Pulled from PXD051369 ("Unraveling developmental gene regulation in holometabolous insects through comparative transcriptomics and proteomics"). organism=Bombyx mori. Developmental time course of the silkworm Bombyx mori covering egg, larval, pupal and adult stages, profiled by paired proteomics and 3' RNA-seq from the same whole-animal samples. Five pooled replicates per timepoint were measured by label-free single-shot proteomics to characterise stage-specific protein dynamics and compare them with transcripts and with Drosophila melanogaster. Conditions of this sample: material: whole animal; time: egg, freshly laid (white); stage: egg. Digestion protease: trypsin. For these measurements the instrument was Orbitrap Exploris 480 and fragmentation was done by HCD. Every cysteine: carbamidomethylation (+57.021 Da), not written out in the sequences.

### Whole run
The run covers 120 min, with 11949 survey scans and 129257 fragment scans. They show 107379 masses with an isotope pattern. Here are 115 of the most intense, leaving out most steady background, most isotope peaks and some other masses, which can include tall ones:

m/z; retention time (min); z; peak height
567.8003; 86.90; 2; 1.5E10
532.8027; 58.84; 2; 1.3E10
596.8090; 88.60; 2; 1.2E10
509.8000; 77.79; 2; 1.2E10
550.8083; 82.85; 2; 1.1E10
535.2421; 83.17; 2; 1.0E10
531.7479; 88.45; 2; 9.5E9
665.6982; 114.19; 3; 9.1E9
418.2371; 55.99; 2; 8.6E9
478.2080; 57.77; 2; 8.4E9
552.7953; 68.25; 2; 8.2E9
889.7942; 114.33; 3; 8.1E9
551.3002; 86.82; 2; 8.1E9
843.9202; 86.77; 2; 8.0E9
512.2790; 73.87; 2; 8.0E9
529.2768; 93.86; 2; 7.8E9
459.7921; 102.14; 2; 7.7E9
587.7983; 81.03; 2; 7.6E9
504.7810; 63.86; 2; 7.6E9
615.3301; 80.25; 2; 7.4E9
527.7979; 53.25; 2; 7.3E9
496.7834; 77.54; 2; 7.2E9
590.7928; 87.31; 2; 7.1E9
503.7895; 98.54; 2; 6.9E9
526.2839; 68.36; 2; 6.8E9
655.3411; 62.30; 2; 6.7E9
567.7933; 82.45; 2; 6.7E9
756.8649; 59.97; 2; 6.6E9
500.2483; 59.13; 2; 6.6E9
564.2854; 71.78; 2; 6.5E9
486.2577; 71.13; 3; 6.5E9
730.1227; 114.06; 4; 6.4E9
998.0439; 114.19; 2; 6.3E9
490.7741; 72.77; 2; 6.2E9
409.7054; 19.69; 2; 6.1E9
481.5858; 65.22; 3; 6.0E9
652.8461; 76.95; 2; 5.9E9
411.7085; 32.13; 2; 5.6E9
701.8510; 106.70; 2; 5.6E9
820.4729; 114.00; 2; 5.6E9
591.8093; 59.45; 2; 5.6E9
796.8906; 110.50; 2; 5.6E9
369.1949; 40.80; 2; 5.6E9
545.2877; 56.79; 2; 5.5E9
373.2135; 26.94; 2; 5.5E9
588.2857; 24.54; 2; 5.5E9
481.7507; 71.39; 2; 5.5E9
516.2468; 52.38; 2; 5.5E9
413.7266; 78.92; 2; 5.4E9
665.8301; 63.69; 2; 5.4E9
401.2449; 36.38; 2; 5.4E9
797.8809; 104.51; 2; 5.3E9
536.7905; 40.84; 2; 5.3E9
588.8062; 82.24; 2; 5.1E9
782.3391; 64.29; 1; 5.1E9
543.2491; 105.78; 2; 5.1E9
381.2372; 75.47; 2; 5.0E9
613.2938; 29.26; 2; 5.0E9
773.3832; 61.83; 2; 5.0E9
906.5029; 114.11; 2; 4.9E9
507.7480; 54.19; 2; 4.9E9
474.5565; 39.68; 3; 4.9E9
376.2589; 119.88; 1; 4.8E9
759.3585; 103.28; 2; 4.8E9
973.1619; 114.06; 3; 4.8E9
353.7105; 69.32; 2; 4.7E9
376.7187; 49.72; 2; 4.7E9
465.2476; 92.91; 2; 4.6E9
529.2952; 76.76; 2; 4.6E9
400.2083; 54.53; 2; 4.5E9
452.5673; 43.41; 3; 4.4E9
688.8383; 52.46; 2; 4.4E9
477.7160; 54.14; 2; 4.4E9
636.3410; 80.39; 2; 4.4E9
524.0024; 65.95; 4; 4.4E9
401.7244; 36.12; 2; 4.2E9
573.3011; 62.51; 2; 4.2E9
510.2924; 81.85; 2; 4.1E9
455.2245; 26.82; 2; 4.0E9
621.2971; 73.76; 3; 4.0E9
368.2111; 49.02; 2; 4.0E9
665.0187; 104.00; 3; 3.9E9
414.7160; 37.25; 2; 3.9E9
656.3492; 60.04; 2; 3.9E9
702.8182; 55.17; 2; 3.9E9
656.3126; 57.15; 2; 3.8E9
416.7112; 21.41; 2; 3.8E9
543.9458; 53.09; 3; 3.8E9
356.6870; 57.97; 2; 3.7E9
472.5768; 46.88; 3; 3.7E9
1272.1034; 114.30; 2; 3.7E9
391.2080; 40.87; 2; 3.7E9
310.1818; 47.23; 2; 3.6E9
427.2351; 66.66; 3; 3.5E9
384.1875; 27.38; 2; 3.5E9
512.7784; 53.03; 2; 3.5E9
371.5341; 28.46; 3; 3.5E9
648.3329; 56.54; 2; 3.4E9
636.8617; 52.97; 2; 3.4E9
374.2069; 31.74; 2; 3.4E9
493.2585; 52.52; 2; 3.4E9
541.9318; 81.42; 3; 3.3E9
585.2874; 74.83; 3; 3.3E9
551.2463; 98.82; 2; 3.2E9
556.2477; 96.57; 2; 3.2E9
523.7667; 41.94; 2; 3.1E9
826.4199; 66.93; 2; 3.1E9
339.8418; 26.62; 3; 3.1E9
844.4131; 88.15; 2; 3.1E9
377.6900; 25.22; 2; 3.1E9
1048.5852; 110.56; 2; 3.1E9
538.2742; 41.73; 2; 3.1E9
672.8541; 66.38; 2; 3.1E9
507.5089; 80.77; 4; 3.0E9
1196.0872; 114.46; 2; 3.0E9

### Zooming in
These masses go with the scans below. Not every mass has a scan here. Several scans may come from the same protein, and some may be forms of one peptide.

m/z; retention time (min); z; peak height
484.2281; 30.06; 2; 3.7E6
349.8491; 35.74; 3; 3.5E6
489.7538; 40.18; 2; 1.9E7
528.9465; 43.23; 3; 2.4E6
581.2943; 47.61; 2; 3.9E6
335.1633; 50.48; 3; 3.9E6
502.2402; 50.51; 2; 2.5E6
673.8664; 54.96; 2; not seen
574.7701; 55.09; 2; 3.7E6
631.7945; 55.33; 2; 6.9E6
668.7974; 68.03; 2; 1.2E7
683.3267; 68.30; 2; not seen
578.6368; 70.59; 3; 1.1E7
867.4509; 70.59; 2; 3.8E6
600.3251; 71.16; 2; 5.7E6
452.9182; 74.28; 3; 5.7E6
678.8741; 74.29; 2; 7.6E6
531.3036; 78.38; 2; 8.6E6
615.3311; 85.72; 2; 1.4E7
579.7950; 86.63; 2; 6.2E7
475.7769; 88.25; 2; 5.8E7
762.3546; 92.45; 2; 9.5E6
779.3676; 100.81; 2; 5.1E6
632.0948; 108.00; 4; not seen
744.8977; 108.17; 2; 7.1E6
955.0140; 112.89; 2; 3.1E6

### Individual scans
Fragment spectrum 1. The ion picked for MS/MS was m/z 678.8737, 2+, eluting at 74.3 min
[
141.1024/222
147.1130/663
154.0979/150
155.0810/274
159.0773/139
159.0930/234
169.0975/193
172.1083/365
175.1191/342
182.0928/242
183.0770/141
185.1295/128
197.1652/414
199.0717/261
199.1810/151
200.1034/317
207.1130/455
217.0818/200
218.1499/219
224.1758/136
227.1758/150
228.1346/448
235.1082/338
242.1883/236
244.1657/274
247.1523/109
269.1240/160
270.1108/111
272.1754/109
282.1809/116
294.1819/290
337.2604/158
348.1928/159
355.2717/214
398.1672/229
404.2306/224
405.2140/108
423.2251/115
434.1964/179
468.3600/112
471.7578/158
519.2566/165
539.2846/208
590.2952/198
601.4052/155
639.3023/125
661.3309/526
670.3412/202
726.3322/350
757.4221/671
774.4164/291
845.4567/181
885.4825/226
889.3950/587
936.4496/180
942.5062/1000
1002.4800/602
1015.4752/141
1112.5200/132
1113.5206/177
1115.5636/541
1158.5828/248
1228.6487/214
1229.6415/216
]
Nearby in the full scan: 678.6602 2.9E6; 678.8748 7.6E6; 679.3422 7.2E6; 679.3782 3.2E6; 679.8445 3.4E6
Peak annotations: 147.1130 = y1 +K, 294.1819 = y2 +F, 423.2251 = y3 +E, 639.3023 = y5 +TD, 726.3322 = y6 +S, 889.3950 = y7 +Y, 1002.4800 = y8 +L, 1115.5636 = y9 +I, 1228.6487 = y10 +L, 242.1883 = b2 +KL, 355.2717 = b3 +I, 468.3600 = b4 +L, 405.2140 = y3-H2O, 224.1758 = b2-H2O, 337.2604 = b3-H2O, 1229.6415 = y10 iso1
Peptide candidates:
1) KLILYSTDEFK	firm
Source protein: Actin-interacting protein 1 (A0A8R2AI39)
Probably mixed in: QASEPALAADWAK [z=2] - 200.1034 = b2, 218.1499 = y2, 404.2306 = y3, 519.2566 = y4, 590.2952 = y5, 661.3309 = y6, 774.4164 = y7, 845.4567 = y8, 942.5062 = y9, 1158.5828 = y11

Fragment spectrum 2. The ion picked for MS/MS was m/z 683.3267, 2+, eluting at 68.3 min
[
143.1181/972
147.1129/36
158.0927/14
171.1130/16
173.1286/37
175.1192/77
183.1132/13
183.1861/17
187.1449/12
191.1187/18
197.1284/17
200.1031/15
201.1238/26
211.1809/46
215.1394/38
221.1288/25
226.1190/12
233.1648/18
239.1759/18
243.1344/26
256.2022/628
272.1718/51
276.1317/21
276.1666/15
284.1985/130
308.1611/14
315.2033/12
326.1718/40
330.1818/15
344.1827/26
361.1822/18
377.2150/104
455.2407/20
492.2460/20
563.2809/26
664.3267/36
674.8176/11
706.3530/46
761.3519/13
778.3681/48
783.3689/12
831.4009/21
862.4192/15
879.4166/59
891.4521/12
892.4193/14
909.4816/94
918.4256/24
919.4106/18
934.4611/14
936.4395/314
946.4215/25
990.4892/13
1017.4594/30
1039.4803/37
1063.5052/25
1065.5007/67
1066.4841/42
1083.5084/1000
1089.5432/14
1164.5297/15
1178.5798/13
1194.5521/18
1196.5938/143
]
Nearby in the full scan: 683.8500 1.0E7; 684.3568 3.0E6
Peak annotations: 147.1129 = y1 +K, 831.4009 = y7, 946.4215 = y8 +D, 1017.4594 = y9 +A, 1164.5297 = y10 +F, 201.1238 = b2 +VT, 183.1132 = b2-H2O, 330.1818 = b3-H2O, 173.1286 = a2
Peptide candidates:
1) VTFADTSMTTYK picked at isotope +1	fair
Source protein: Rab3 GTPase-activating protein regulatory subunit (A0A8R1WGM5), if the peptide is right

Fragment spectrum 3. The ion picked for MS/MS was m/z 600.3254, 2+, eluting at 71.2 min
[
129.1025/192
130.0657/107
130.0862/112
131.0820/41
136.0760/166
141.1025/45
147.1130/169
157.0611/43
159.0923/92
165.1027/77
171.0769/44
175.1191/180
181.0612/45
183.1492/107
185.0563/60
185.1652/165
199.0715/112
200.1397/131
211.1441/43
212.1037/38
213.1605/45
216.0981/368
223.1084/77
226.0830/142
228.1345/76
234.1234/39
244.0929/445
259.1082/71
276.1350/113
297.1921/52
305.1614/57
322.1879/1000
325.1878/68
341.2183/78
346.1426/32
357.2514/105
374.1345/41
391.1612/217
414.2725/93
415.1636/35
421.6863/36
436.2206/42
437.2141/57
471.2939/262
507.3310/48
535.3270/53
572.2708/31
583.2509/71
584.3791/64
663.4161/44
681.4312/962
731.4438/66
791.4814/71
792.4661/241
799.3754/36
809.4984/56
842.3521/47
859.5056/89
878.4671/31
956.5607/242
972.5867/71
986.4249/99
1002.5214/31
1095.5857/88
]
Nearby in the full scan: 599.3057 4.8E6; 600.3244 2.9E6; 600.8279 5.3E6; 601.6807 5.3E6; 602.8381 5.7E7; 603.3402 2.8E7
Peak annotations: 147.1130 = y1 +K, 357.2514 = y3 +PI, 414.2725 = y4 +G, 471.2939 = y5 +G, 584.3791 = y6 +I, 681.4312 = y7 +P, 341.2183 = y7++, 809.4984 = y8 +Q, 956.5607 = y9 +F, 244.0929 = b2 +NE, 391.1612 = b3 +F, 129.1025 = y1-H2O, 130.0862 = y1-NH3, 792.4661 = y8-NH3, 226.0830 = b2-H2O, 374.1345 = b3-NH3, 216.0981 = a2, 183.1492 = int PI-CO, 211.1441 = int PI, 212.1037 = int GGP, 228.1345 = int IGG, 276.1350 = int FQ, 325.1878 = int PIGG, 535.3270 = int PIGGPI
Peptide candidates:
1) NEFQPIGGPIK	firm
Source protein: Actin-interacting protein 1 (A0A8R2AI39)

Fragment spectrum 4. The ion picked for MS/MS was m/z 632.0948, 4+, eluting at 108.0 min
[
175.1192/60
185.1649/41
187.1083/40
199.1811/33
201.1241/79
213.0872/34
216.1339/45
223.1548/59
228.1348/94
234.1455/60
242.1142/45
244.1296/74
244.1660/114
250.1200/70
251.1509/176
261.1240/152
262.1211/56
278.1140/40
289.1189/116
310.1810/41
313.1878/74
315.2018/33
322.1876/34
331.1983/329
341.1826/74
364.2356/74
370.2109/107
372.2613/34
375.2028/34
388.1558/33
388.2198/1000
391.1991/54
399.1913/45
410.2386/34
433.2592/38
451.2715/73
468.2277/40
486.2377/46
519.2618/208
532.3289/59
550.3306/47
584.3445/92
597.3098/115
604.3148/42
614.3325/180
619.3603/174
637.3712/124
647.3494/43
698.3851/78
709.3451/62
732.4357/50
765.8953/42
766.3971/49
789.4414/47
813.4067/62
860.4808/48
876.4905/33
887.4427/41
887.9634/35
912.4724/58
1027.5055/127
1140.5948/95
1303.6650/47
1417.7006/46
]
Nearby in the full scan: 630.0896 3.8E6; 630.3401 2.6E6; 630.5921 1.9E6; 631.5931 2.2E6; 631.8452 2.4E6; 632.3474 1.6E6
Peak annotations: 244.1660 = y2 +PK, 372.2613 = y3 +K, 584.3445 = y5 +PD, 698.3851 = y6 +N, 813.4067 = y7 +D, 912.4724 = y8 +V, 1027.5055 = y9 +D, 1140.5948 = y10 +L, 1303.6650 = y11 +Y, 1417.7006 = y12 +N, 709.3451 = y12++, 765.8953 = y13++ +I, 887.4427 = y16++ +SGV, 251.1509 = b2 +HL, 364.2356 = b3 +I, 451.2715 = b4 +S, 550.3306 = b5 +V, 637.3712 = b6 +S, 341.1826 = y6-NH3++, 433.2592 = b4-H2O, 532.3289 = b5-H2O, 619.3603 = b6-H2O, 310.1810 = b6-H2O++, 732.4357 = b7-H2O, 410.2386 = b8-H2O++, 876.4905 = b9-H2O, 223.1548 = a2, 244.1296 = int SGV, 391.1991 = int INY, 766.3971 = y13++ iso1
Peptide candidates:
1) HLISVSLSGVINYLDVDNPDKPK picked at isotope +2	firm
Source protein: Actin-interacting protein 1 (A0A8R2AI39)

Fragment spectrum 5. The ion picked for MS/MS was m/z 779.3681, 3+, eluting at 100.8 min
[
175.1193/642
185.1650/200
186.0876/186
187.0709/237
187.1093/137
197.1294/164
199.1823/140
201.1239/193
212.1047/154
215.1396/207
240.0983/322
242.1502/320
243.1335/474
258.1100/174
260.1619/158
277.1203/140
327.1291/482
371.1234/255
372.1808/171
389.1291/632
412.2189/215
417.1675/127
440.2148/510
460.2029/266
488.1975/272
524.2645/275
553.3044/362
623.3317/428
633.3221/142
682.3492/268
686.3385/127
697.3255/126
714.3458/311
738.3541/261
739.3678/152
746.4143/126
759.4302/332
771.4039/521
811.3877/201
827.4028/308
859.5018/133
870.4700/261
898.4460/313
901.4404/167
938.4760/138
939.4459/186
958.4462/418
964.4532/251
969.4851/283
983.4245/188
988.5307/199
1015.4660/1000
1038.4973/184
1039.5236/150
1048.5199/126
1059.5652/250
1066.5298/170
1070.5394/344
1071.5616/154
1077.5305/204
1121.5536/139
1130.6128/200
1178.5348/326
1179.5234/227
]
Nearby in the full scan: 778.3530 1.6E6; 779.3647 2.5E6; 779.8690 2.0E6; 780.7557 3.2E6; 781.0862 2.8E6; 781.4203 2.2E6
Peak annotations: 175.1193 = y1 +R, 524.2645 = y3 +WY, 623.3317 = y4 +V, 738.3541 = y5 +D, 958.4462 = y7 +GY, 1015.4660 = y8 +G, 1178.5348 = y9 +Y, 811.3877 = y14++, 186.0876 = b2 +NA, 827.4028 = b7, 898.4460 = b8 +A, 969.4851 = b9 +A, 1038.4973 = b10-H2O
Peptide candidates:
1) NAYDHLLAASTYGGYDVWYR picked at isotope +1	firm
Source protein: Rab3 GTPase-activating protein regulatory subunit (A0A8R1WGM5)

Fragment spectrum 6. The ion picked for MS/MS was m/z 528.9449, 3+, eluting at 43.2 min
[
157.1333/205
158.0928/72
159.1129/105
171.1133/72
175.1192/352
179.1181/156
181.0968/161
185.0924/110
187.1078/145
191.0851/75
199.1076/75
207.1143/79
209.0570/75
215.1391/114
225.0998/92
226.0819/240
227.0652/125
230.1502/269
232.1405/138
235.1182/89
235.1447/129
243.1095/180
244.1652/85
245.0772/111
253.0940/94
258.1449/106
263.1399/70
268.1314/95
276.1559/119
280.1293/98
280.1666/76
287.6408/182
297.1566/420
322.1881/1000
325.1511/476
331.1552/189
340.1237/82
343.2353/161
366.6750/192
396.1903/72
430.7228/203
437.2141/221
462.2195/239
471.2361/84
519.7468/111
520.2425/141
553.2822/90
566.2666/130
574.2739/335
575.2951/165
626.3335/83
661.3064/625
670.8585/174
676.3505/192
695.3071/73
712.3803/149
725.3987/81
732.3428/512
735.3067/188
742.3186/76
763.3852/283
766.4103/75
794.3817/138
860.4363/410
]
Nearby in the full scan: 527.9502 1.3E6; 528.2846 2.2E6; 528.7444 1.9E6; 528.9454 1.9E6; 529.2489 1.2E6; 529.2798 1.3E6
Peak annotations: 276.1559 = y2 +EK, 462.2195 = y4 +GE, 676.3505 = y6 +TI, 763.3852 = y7 +S, 860.4363 = y8 +P, 430.7228 = y8++, 243.1095 = b2 +NQ, 263.1399 = b5++ +GKP, 626.3335 = b6 +T, 725.3987 = b7 +V, 258.1449 = y2-H2O, 225.0998 = b2-H2O, 226.0819 = b2-NH3
Peptide candidates:
1) NQGKPTVPSTIGEEK	firm
Source protein: hydroxyacylglutathione hydrolase (A0A8R2AR54)

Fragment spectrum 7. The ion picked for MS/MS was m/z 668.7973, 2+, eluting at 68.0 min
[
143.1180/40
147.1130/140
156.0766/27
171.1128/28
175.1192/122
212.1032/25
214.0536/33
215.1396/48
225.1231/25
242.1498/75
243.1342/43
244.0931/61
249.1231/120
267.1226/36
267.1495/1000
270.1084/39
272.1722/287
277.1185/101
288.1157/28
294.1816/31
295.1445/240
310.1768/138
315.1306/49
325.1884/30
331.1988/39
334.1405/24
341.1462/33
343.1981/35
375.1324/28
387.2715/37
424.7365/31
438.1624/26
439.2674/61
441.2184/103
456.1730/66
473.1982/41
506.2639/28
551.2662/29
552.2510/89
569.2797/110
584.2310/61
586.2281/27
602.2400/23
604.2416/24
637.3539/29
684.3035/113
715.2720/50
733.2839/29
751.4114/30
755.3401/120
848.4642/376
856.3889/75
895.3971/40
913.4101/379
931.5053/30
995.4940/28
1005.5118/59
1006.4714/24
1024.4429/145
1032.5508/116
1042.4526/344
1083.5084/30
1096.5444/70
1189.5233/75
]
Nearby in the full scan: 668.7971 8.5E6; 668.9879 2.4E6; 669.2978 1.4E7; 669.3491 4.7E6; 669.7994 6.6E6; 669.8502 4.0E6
Peak annotations: 147.1130 = y1 +K, 310.1768 = y2 +Y, 441.2184 = y3 +M, 569.2797 = y4 +Q, 684.3035 = y5 +D, 755.3401 = y6 +A, 856.3889 = y7 +T, 913.4101 = y8 +G, 1042.4526 = y9 +E, 1189.5233 = y10 +F, 295.1445 = b2 +FF, 551.2662 = y4-H2O, 552.2510 = y4-NH3, 334.1405 = y5-NH3++, 895.3971 = y8-H2O, 1024.4429 = y9-H2O, 267.1495 = a2, 244.0931 = int DQ, 249.1231 = int FE-CO, 277.1185 = int FE, 315.1306 = int ADQ, 375.1324 = int DQM
Peptide candidates:
1) FFEGTADQMYK	firm
Source protein: hydroxyacylglutathione hydrolase (A0A8R2AR54)

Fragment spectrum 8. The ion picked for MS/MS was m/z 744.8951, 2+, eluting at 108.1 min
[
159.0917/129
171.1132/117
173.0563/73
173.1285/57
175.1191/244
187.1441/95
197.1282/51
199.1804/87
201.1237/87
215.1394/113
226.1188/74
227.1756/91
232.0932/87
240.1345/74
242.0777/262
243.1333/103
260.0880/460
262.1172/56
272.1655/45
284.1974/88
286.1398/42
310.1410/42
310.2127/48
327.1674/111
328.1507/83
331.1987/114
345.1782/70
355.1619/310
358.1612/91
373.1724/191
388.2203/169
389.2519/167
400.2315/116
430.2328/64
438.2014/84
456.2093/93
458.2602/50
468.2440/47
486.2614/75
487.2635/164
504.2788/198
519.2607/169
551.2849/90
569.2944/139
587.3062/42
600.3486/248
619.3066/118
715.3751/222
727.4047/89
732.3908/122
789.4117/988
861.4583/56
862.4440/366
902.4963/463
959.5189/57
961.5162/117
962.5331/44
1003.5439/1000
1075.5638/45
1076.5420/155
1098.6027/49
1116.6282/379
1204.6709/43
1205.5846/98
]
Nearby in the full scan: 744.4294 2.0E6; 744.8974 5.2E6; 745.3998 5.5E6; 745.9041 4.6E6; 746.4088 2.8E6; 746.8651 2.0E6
Peak annotations: 175.1191 = y1 +R, 389.2519 = y3 +TL, 504.2788 = y4 +D, 619.3066 = y5 +D, 732.3908 = y6 +I, 789.4117 = y7 +G, 902.4963 = y8 +I, 1003.5439 = y9 +T, 1116.6282 = y10 +L, 173.0563 = b2 +DG, 260.0880 = b3 +S, 373.1724 = b4 +L, 486.2614 = b5 +L, 587.3062 = b6 +T, 242.0777 = b3-H2O, 355.1619 = b4-H2O, 468.2440 = b5-H2O, 569.2944 = b6-H2O, 232.0932 = a3, 345.1782 = a4, 458.2602 = a5, 171.1132 = int IG, 173.1285 = int SL-CO, 187.1441 = int LT-CO, 197.1282 = int LT-H2O, 199.1804 = int LL-CO, 201.1237 = int SL, 215.1394 = int LT, 227.1756 = int LL, 284.1974 = int IGI, 286.1398 = int GID
Peptide candidates:
1) DGSLLTIGIDDTLR	good
Source protein: Actin-interacting protein 1 (A0A8R2AI39)

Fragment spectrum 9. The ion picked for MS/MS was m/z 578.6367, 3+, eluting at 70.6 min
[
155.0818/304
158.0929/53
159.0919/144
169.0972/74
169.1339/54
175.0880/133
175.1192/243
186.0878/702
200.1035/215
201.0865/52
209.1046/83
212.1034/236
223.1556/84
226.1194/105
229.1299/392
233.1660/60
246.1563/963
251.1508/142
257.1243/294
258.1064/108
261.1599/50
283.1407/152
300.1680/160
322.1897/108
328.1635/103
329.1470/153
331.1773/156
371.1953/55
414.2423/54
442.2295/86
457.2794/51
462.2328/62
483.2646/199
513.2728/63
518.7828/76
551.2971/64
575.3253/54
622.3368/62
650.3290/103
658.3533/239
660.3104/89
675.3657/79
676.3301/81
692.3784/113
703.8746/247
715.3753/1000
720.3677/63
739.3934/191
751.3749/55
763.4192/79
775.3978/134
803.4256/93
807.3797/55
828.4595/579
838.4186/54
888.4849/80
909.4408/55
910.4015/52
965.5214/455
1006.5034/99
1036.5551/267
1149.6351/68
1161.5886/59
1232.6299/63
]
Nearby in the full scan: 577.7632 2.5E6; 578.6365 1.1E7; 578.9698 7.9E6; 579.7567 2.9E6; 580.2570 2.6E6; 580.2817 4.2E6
Peak annotations: 175.1192 = y1 +R, 246.1563 = y2 +A, 462.2328 = y4 +TD, 658.3533 = y6 +PV, 715.3753 = y7 +G, 828.4595 = y8 +L, 965.5214 = y9 +H, 483.2646 = y9++, 1036.5551 = y10 +A, 518.7828 = y10++, 1149.6351 = y11 +L, 575.3253 = y11++, 675.3657 = y13++ +AE, 703.8746 = y14++ +G, 739.3934 = y15++ +A, 803.4256 = y17++ +GA, 186.0878 = b3 +GAG, 257.1243 = b4 +A, 328.1635 = b5 +A, 229.1299 = y2-NH3, 751.3749 = b10-H2O, 158.0929 = a3, 300.1680 = a5, 155.0818 = int GP, 200.1035 = int AGA, 201.0865 = int AE, 209.1046 = int AH, 223.1556 = int HL-CO, 251.1508 = int HL, 322.1897 = int LAH, 329.1470 = int AGAE, 371.1953 = int GAEL
Peptide candidates:
1) GAGAAGAELAHLGPVTDAR	firm
Source protein: Actin-interacting protein 1 (A0A8R2AI39)

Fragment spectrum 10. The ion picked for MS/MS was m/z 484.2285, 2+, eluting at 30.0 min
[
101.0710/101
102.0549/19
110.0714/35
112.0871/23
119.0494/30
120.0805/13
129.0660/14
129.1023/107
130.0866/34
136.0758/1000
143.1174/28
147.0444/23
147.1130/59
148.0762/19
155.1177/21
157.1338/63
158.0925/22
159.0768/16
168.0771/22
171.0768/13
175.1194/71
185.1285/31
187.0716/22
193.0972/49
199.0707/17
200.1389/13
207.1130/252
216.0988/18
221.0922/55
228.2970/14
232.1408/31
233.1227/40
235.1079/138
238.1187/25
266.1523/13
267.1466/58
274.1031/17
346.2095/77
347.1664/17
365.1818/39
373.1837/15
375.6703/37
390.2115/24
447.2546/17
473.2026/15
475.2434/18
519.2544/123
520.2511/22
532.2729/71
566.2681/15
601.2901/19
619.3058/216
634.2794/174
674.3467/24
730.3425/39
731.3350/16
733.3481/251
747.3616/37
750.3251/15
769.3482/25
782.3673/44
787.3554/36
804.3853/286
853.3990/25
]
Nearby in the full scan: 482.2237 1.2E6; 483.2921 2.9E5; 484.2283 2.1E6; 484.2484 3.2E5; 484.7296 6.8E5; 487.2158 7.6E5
Peak annotations: 175.1194 = y1 +R, 390.2115 = y3 +NT, 519.2544 = y4 +E, 634.2794 = y5 +D, 733.3481 = y6 +V, 804.3853 = y7 +A, 235.1079 = b2 +YA, 158.0925 = y1-NH3, 373.1837 = y3-NH3, 787.3554 = y7-NH3, 207.1130 = a2, 216.0988 = int NT, 102.0549 = immonium E, 112.0871 = immonium R-NH3, 136.0758 = immonium Y
Peptide candidates:
1) YAVDENTR	good
Source protein: Rab3 GTPase-activating protein regulatory subunit (A0A8R1WGM5)

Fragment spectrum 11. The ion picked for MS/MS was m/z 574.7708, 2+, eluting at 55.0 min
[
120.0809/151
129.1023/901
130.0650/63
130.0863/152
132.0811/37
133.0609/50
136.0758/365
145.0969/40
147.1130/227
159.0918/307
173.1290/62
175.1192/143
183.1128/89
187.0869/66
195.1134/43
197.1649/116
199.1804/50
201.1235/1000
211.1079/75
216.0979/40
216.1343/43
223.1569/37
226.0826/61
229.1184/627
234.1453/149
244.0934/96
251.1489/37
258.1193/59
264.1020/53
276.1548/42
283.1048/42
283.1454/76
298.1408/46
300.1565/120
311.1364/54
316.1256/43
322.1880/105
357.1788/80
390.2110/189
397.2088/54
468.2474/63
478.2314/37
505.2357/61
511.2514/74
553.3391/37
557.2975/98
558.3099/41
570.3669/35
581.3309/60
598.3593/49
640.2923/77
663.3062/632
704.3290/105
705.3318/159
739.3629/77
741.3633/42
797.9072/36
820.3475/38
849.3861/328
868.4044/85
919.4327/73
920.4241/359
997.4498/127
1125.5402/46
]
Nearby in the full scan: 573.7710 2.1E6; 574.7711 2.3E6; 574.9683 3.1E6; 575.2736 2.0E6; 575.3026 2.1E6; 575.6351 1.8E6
Peak annotations: 175.1192 = y1 +R, 390.2110 = y3 +SQ, 505.2357 = y4 +D, 663.3062 = y6 +SA, 849.3861 = y7 +W, 920.4241 = y8 +A, 229.1184 = b2 +DI, 300.1565 = b3 +A, 211.1079 = b2-H2O, 201.1235 = a2, 216.0979 = int SQ, 159.0918 = immonium W
Peptide candidates:
1) DIAWSADSQR	firm
Source protein: Actin-interacting protein 1 (A0A8R2AI39)

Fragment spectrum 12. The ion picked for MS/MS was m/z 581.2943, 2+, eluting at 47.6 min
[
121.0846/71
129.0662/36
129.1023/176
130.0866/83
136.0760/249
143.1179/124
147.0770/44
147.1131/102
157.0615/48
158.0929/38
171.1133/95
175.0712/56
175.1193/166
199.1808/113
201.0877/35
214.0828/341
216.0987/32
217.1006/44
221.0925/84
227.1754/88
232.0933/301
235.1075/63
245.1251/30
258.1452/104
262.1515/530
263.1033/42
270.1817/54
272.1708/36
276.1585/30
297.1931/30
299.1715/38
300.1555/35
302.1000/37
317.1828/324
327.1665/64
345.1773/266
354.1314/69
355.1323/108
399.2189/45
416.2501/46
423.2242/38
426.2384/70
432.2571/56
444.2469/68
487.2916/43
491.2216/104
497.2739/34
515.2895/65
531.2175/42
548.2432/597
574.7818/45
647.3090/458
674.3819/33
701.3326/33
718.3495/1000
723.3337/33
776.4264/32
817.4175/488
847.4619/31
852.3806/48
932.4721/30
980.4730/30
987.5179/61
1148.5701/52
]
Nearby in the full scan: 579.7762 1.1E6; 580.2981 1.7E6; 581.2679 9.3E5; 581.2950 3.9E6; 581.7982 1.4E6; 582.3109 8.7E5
Peak annotations: 175.1193 = y1 +R, 262.1515 = y2 +S, 491.2216 = y5 +GGD, 548.2432 = y6 +G, 647.3090 = y7 +V, 718.3495 = y8 +A, 817.4175 = y9 +V, 987.5179 = y11 +GL, 175.0712 = b2 +SS, 232.0933 = b3 +G, 345.1773 = b4 +L, 444.2469 = b5 +V, 158.0929 = y1-NH3, 245.1251 = y2-NH3, 531.2175 = y6-NH3, 157.0615 = b2-H2O, 214.0828 = b3-H2O, 327.1665 = b4-H2O, 426.2384 = b5-H2O, 497.2739 = b6-H2O, 147.0770 = a2, 317.1828 = a4, 416.2501 = a5, 143.1179 = int GL-CO, 171.1133 = int GL, 258.1452 = int SGL, 270.1817 = int GLV
Peptide candidates:
1) SSGLVAVGGGDSR	firm
Source protein: Actin-interacting protein 1 (A0A8R2AI39)
Probably mixed in: FDDTNPAKENADFEK [z=3] - 147.1131 = y1, 263.1033 = b2, 423.2242 = y3, 723.3337 = y6, 852.3806 = y7, 980.4730 = y8

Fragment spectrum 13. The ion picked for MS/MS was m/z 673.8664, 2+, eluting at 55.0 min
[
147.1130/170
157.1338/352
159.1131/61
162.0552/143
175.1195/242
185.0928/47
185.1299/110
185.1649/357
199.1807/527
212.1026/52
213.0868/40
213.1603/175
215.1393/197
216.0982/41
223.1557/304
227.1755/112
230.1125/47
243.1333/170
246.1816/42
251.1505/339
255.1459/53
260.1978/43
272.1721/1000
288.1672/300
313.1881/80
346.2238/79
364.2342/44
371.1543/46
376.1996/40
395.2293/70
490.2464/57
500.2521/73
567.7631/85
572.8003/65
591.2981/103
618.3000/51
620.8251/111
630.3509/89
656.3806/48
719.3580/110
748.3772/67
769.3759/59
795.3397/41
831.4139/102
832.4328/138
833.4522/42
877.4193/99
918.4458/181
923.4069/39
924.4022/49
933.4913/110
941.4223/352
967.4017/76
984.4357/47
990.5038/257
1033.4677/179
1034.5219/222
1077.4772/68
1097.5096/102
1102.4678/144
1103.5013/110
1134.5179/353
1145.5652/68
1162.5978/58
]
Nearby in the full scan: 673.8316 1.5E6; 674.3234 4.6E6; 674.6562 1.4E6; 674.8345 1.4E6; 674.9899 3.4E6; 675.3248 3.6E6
Peak annotations: 147.1130 = y1 +K, 246.1816 = y2 +V, 490.2464 = y4 +DE, 591.2981 = y5 +T, 719.3580 = y6 +Q, 832.4328 = y7 +L, 933.4913 = y8 +T, 1162.5978 = y10 +QT, 185.1299 = b2 +AI, 313.1881 = b3 +Q, 1145.5652 = y10-NH3, 572.8003 = y10-H2O++, 157.1338 = a2
Peptide candidates:
1) AIQTTLQTDEVK	good
Source protein: Band 7 domain-containing protein (A0A8R2DN19)

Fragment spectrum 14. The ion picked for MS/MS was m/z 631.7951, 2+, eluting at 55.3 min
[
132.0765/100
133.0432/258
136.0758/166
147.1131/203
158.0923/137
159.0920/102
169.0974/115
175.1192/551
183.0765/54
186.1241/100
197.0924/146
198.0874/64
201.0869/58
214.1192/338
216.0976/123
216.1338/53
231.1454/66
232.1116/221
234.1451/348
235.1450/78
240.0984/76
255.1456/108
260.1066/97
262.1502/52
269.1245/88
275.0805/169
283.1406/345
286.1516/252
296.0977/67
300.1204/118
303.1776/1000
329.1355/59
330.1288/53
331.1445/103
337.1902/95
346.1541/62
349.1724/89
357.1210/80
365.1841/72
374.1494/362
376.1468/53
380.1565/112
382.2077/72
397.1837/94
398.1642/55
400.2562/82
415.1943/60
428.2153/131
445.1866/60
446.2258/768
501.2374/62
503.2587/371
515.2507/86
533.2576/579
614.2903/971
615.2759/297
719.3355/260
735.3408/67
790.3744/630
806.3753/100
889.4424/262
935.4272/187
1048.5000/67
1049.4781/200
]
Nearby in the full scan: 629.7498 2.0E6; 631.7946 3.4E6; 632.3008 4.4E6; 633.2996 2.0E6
Peak annotations: 147.1131 = y1 +K, 234.1451 = y2 +S, 349.1724 = y3 +D, 446.2258 = y4 +P, 533.2576 = y5 +S, 719.3355 = y6 +W, 790.3744 = y7 +A, 889.4424 = y8 +V, 1049.4781 = y9 +C, 214.1192 = b2 +VN, 374.1494 = b3 +C, 216.1338 = y2-H2O, 428.2153 = y4-H2O, 515.2507 = y5-H2O, 197.0924 = b2-NH3, 357.1210 = b3-NH3, 186.1241 = a2, 346.1541 = a3, 300.1204 = int SPD, 331.1445 = int CVA, 445.1866 = int NCVA, 133.0432 = immonium C(cam), 159.0920 = immonium W
Peptide candidates:
1) VNCVAWSPDSK	firm
Source protein: Actin-interacting protein 1 (A0A8R2AI39)

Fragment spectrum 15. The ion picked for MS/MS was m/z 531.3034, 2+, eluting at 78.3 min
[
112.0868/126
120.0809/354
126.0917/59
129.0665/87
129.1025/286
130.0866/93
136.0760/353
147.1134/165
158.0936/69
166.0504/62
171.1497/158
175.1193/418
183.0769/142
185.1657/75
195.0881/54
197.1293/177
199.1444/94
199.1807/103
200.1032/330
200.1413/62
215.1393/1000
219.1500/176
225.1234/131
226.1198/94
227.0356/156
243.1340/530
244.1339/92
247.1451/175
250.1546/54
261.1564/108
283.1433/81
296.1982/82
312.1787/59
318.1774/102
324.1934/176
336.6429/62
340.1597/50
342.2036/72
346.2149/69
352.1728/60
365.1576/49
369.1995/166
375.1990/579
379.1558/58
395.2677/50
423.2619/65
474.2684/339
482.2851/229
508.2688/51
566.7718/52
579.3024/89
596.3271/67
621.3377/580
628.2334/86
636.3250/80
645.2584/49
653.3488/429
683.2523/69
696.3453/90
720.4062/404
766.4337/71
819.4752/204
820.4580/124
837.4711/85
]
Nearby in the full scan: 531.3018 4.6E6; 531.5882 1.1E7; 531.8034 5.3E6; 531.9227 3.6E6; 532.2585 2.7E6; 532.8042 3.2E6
Peak annotations: 147.1134 = y1 +K, 261.1564 = y2 +N, 318.1774 = y3 +G, 375.1990 = y4 +G, 474.2684 = y5 +V, 621.3377 = y6 +F, 720.4062 = y7 +V, 819.4752 = y8 +V, 243.1340 = b2 +EL, 342.2036 = b3 +V, 129.1025 = y1-H2O, 130.0866 = y1-NH3, 225.1234 = b2-H2O, 324.1934 = b3-H2O, 423.2619 = b4-H2O, 215.1393 = a2, 171.1497 = int VV-CO, 199.1444 = int VV, 219.1500 = int VF-CO, 247.1451 = int VF, 346.2149 = int VVF, 120.0809 = immonium F
Peptide candidates:
1) ELVVFVGGNK	firm
Source protein: Actin-interacting protein 1 (A0A8R2AI39)

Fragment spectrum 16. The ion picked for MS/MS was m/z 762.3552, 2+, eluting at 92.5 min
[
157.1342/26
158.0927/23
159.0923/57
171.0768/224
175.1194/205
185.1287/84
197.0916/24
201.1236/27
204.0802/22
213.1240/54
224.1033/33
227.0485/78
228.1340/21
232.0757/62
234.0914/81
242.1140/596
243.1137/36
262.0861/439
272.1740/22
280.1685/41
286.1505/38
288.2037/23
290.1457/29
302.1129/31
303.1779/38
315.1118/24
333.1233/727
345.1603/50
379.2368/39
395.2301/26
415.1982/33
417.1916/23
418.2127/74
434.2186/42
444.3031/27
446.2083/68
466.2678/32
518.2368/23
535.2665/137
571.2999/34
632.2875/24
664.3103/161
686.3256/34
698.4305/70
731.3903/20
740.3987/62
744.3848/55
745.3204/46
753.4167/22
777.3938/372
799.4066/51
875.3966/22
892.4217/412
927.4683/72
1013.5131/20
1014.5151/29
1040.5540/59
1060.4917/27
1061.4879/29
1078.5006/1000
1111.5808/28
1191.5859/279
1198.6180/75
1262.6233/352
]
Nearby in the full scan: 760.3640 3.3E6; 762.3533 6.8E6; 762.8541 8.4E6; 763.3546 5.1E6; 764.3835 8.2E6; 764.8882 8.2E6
Peak annotations: 175.1194 = y1 +R, 303.1779 = y2 +Q, 434.2186 = y3 +M, 535.2665 = y4 +T, 664.3103 = y5 +E, 777.3938 = y6 +I, 892.4217 = y7 +D, 1078.5006 = y8 +W, 1191.5859 = y9 +I, 1262.6233 = y10 +A, 262.0861 = b2 +TC, 333.1233 = b3 +A, 446.2083 = b4 +I, 632.2875 = b5 +W, 158.0927 = y1-NH3, 286.1505 = y2-NH3, 417.1916 = y3-NH3, 518.2368 = y4-NH3, 875.3966 = y7-NH3, 1060.4917 = y8-H2O, 315.1118 = b3-H2O, 234.0914 = a2, 418.2127 = a4, 157.1342 = int AI-CO, 185.1287 = int AI, 204.0802 = int CA-CO, 232.0757 = int CA, 302.1129 = int WD, 345.1603 = int CAI, 415.1982 = int IWD, 159.0923 = immonium W, 1061.4879 = y8-H2O iso1
Peptide candidates:
1) TCAIWDIETMQR	firm
Source protein: Actin-interacting protein 1 (A0A8R2AI39)

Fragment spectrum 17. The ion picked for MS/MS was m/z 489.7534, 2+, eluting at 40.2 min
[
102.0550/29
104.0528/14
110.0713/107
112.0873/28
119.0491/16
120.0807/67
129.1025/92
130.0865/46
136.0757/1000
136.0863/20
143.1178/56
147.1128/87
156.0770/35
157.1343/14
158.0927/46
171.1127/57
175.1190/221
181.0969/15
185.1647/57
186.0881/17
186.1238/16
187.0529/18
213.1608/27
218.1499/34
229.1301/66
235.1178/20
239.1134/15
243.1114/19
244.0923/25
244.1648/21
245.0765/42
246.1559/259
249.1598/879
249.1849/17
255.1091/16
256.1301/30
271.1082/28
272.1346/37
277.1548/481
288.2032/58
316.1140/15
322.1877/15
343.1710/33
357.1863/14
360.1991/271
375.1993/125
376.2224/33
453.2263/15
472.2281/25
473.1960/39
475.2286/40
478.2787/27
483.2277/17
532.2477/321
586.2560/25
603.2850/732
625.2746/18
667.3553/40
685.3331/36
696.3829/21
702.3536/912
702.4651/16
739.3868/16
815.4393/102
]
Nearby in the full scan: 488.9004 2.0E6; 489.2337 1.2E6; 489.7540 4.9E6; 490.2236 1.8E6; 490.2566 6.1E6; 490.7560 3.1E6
Peak annotations: 175.1190 = y1 +R, 360.1991 = y3 +AN, 475.2286 = y4 +D, 532.2477 = y5 +G, 603.2850 = y6 +A, 702.3536 = y7 +V, 815.4393 = y8 +L, 277.1548 = b2 +YL, 376.2224 = b3 +V, 158.0927 = y1-NH3, 272.1346 = y2-NH3, 343.1710 = y3-NH3, 586.2560 = y6-NH3, 685.3331 = y7-NH3, 249.1598 = a2, 143.1178 = int VA-CO, 171.1127 = int VA, 185.1647 = int LV-CO, 186.0881 = int AN, 213.1608 = int LV, 244.0923 = int AGD, 112.0873 = immonium R-NH3, 136.0757 = immonium Y
Peptide candidates:
1) YLVAGDANR	firm
Source protein: Actin-interacting protein 1 (A0A8R2AI39)

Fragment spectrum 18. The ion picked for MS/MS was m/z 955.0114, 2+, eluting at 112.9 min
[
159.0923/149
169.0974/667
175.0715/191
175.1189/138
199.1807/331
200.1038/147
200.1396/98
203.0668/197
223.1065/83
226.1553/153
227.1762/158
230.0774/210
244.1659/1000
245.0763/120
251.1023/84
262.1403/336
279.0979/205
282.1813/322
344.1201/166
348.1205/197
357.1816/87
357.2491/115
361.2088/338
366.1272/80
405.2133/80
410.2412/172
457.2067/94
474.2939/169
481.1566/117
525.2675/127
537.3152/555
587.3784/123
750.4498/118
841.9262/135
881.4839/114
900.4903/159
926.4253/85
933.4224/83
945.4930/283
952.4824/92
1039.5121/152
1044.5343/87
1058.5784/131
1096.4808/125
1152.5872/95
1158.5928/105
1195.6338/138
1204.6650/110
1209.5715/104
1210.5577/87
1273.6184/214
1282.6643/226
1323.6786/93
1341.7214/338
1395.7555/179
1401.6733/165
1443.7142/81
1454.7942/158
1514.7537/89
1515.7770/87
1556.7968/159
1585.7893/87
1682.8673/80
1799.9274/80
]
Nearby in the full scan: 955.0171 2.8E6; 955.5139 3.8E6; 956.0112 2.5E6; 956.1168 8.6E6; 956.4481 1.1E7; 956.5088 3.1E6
Peak annotations: 262.1403 = y2 +DK, 361.2088 = y3 +V, 474.2939 = y4 +I, 587.3784 = y5 +L, 750.4498 = y6 +Y, 881.4839 = y7 +M, 1044.5343 = y8 +Y, 1158.5928 = y9 +N, 1273.6184 = y10 +D, 1401.6733 = y11 +Q, 1514.7537 = y12 +L, 1585.7893 = y13 +A, 1682.8673 = y14 +P, 841.9262 = y14++, 227.1762 = b2 +IL, 199.1807 = a2, 282.1813 = int LPA, 410.2412 = int PALQ, 525.2675 = int PALQD
Peptide candidates:
1) ILPALQDNYMYLIVDK	firm
Source protein: hydroxyacylglutathione hydrolase (A0A8R2AR54)
Probably mixed in: DNNLLGTFDLTGIPPAPR [z=2] - 175.1189 = y1, 230.0774 = b2, 344.1201 = b3, 457.2067 = b4, 537.3152 = y5, 1341.7214 = y13

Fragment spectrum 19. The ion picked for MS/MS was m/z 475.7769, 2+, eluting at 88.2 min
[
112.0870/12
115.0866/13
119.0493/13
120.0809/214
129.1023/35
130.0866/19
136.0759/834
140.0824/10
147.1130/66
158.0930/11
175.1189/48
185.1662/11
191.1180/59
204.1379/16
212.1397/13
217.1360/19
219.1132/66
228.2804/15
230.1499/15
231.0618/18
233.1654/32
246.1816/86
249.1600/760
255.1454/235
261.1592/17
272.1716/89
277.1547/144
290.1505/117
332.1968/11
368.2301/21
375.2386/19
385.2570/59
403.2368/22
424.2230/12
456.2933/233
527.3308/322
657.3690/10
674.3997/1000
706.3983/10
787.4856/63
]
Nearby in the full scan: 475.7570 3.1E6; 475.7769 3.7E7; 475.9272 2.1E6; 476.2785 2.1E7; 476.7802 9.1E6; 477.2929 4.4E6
Peak annotations: 175.1189 = y1 +R, 272.1716 = y2 +P, 385.2570 = y3 +L, 456.2933 = y4 +A, 527.3308 = y5 +A, 674.3997 = y6 +F, 787.4856 = y7 +I, 277.1547 = b2 +YI, 424.2230 = b3 +F, 158.0930 = y1-NH3, 255.1454 = y2-NH3, 368.2301 = y3-NH3, 657.3690 = y6-NH3, 249.1600 = a2, 191.1180 = int FA-CO, 219.1132 = int FA, 233.1654 = int IF-CO, 261.1592 = int IF, 290.1505 = int FAA, 332.1968 = int IFA, 403.2368 = int IFAA, 112.0870 = immonium R-NH3, 120.0809 = immonium F, 136.0759 = immonium Y
Peptide candidates:
1) YIFAALPR	firm
Source protein: Actin-interacting protein 1 (A0A8R2AI39)

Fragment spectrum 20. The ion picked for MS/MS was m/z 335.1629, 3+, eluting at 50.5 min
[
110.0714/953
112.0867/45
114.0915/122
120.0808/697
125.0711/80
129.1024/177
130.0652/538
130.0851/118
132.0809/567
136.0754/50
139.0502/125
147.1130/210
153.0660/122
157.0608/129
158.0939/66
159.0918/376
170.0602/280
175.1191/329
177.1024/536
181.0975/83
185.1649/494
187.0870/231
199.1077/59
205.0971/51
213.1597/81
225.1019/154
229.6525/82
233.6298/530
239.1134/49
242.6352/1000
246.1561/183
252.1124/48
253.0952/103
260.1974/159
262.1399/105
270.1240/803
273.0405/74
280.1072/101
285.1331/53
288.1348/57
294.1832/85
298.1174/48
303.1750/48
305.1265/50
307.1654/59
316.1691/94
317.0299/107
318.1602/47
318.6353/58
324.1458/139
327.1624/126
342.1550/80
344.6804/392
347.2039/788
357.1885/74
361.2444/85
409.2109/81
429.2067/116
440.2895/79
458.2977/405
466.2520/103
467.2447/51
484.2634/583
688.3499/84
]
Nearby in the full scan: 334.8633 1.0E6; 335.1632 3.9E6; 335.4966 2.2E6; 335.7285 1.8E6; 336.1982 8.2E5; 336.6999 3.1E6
Peak annotations: 175.1191 = y1 +R, 246.1561 = y2 +A, 347.2039 = y3 +T, 484.2634 = y4 +H, 242.6352 = y4++, 316.1691 = y5++ +F, 688.3499 = y6 +G, 344.6804 = y6++, 158.0939 = y1-NH3, 466.2520 = y4-H2O, 233.6298 = y4-H2O++, 307.1654 = y5-H2O++, 429.2067 = y7-NH3++, 298.1174 = b2-H2O, 288.1348 = a2, 177.1024 = int GF-CO, 205.0971 = int GF, 239.1134 = int HT, 285.1331 = int FH, 342.1550 = int GFH, 110.0714 = immonium H, 112.0867 = immonium R-NH3, 120.0808 = immonium F, 159.0918 = immonium W
Peptide candidates:
1) EWGFHTAR	firm
Source protein: Actin-interacting protein 1 (A0A8R2AI39)

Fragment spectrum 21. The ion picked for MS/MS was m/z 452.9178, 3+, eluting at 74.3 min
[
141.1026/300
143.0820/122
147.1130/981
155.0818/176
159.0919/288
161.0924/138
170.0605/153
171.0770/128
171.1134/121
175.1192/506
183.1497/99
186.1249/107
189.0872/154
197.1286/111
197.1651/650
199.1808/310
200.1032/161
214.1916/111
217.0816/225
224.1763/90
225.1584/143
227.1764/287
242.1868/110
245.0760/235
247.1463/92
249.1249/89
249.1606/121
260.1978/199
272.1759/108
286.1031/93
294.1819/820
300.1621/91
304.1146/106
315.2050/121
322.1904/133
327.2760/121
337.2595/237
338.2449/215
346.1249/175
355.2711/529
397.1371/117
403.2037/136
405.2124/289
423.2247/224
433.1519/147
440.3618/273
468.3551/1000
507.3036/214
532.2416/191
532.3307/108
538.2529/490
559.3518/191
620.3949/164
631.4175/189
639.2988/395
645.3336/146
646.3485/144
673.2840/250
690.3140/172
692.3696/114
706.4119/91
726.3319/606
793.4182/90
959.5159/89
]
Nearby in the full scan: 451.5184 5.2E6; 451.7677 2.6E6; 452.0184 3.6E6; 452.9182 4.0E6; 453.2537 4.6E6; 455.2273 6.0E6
The same neutral mass as scan 1, at another charge and at about the same time. Shared peaks include scan 1's b2, b3, b4, y1, y2, y3, y5 and y6.
Peak annotations: 147.1130 = y1 +K, 294.1819 = y2 +F, 423.2247 = y3 +E, 538.2529 = y4 +D, 639.2988 = y5 +T, 726.3319 = y6 +S, 242.1868 = b2 +KL, 355.2711 = b3 +I, 468.3551 = b4 +L, 631.4175 = b5 +Y, 405.2124 = y3-H2O, 224.1763 = b2-H2O, 225.1584 = b2-NH3, 337.2595 = b3-H2O, 338.2449 = b3-NH3, 214.1916 = a2, 327.2760 = a3, 440.3618 = a4, 161.0924 = int ST-CO, 171.0770 = int ST-H2O, 189.0872 = int ST, 199.1808 = int LI-CO, 217.0816 = int TD, 227.1764 = int LI, 245.0760 = int DE, 286.1031 = int STD-H2O, 304.1146 = int STD, 346.1249 = int TDE
Peptide candidates:
1) KLILYSTDEFK	firm
Source protein: Actin-interacting protein 1 (A0A8R2AI39)

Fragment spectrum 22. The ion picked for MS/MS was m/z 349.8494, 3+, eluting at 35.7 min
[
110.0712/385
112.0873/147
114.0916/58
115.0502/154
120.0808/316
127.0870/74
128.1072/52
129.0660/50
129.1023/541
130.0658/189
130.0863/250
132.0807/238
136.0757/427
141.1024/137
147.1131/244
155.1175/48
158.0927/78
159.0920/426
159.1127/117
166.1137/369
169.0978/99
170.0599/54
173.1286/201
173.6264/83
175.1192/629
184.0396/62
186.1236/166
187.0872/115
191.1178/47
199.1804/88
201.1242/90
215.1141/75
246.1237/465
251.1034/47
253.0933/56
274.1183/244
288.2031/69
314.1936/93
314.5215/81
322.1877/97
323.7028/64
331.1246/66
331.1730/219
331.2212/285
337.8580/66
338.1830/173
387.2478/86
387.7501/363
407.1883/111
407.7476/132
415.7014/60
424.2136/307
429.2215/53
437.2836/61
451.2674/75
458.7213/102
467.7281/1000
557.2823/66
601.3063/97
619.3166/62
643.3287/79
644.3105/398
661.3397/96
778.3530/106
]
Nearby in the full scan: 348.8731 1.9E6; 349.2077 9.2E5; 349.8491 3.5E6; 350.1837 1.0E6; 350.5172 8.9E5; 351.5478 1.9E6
Peak annotations: 175.1192 = y1 +R, 331.2212 = y2 +R, 166.1137 = y2++, 661.3397 = y5 +SQD, 331.1730 = y5++, 424.2136 = y6++ +W, 467.7281 = y7++ +S, 201.1242 = b2 +IS, 158.0927 = y1-NH3, 314.1936 = y2-NH3, 429.2215 = y3-NH3, 215.1141 = y3-NH3++, 557.2823 = y4-NH3, 643.3287 = y5-H2O, 644.3105 = y5-NH3, 415.7014 = y6-NH3++, 458.7213 = y7-H2O++, 173.1286 = a2, 246.1237 = int SW-CO, 274.1183 = int SW, 331.1246 = int SQD, 112.0873 = immonium R-NH3, 159.0920 = immonium W
Peptide candidates:
1) ISWSQDRR	good
Source protein: hydroxyacylglutathione hydrolase (A0A8R2AR54)

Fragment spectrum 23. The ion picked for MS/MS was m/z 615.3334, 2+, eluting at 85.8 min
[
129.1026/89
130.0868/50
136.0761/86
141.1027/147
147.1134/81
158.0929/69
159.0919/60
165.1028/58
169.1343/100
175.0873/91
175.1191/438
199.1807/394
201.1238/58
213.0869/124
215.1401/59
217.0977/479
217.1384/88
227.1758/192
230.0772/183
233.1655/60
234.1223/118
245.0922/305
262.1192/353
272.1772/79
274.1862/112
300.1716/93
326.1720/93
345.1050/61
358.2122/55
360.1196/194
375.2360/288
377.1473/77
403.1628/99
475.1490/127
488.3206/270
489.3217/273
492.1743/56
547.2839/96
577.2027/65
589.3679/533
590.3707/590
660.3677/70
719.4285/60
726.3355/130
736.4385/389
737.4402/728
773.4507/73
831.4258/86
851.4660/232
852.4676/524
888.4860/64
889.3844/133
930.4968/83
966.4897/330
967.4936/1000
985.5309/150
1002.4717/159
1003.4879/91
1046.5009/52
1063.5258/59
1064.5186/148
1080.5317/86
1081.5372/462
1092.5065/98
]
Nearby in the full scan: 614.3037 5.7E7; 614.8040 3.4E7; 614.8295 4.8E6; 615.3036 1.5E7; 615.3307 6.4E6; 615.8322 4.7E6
Peak annotations: 175.1191 = y1 +R, 547.2839 = y5, 660.3677 = y6 +I, 773.4507 = y7 +I, 888.4860 = y8 +D, 985.5309 = y9 +P, 158.0929 = y1-NH3, 217.1384 = a2
Peptide candidates:
1) IMPDIIATAER	good

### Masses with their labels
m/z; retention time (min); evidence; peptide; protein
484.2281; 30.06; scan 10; YAVDENTR; Rab3 GTPase-activating protein regulatory subunit (A0A8R1WGM5)
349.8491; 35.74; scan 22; ISWSQDRR; hydroxyacylglutathione hydrolase (A0A8R2AR54)
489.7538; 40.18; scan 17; YLVAGDANR; Actin-interacting protein 1 (A0A8R2AI39)
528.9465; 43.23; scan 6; NQGKPTVPSTIGEEK; hydroxyacylglutathione hydrolase (A0A8R2AR54)
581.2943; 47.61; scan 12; SSGLVAVGGGDSR; Actin-interacting protein 1 (A0A8R2AI39)
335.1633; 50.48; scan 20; EWGFHTAR; Actin-interacting protein 1 (A0A8R2AI39)
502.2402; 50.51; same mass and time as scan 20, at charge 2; EWGFHTAR; Actin-interacting protein 1 (A0A8R2AI39)
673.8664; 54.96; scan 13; AIQTTLQTDEVK; Band 7 domain-containing protein (A0A8R2DN19)
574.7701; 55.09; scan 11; DIAWSADSQR; Actin-interacting protein 1 (A0A8R2AI39)
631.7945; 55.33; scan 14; VNCVAWSPDSK; Actin-interacting protein 1 (A0A8R2AI39)
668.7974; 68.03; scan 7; FFEGTADQMYK; hydroxyacylglutathione hydrolase (A0A8R2AR54)
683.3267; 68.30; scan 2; VTFADTSMTTYK picked at isotope +1 (uncertain); Rab3 GTPase-activating protein regulatory subunit (A0A8R1WGM5), if the peptide is right
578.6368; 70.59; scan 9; GAGAAGAELAHLGPVTDAR; Actin-interacting protein 1 (A0A8R2AI39)
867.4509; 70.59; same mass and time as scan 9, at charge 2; GAGAAGAELAHLGPVTDAR; Actin-interacting protein 1 (A0A8R2AI39)
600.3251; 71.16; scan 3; NEFQPIGGPIK; Actin-interacting protein 1 (A0A8R2AI39)
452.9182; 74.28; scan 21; KLILYSTDEFK; Actin-interacting protein 1 (A0A8R2AI39)
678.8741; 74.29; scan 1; KLILYSTDEFK; Actin-interacting protein 1 (A0A8R2AI39)
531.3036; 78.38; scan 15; ELVVFVGGNK; Actin-interacting protein 1 (A0A8R2AI39)
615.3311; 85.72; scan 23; IMPDIIATAER; -
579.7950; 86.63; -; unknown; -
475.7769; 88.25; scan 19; YIFAALPR; Actin-interacting protein 1 (A0A8R2AI39)
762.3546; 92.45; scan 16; TCAIWDIETMQR; Actin-interacting protein 1 (A0A8R2AI39)
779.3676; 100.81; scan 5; NAYDHLLAASTYGGYDVWYR picked at isotope +1; Rab3 GTPase-activating protein regulatory subunit (A0A8R1WGM5)
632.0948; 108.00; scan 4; HLISVSLSGVINYLDVDNPDKPK picked at isotope +2; Actin-interacting protein 1 (A0A8R2AI39)
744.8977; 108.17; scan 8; DGSLLTIGIDDTLR; Actin-interacting protein 1 (A0A8R2AI39)
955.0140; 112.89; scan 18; ILPALQDNYMYLIVDK; hydroxyacylglutathione hydrolase (A0A8R2AR54)

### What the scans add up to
- Scans 1, 3, 4, 8, 9, 11, 12, 14, 15, 16, 17, 19, 20 and 21: 13 peptides of Actin-interacting protein 1 (A0A8R2AI39). These scans cover residues 7-14, 96-116, 256-267, 290-312, 373-386, 429-438, 456-468, 475-493, 500-519 and 525-543 of its 605 residues.
- Scans 5 and 10: 2 peptides of Rab3 GTPase-activating protein regulatory subunit (A0A8R1WGM5). These scans cover residues 222-241 and 927-934 of its 1336 residues. Scan 2 may belong here too.
- Scans 6, 7, 18 and 22: 4 peptides of hydroxyacylglutathione hydrolase (A0A8R2AR54). These scans cover residues 48-63, 187-197 and 239-261 of its 298 residues.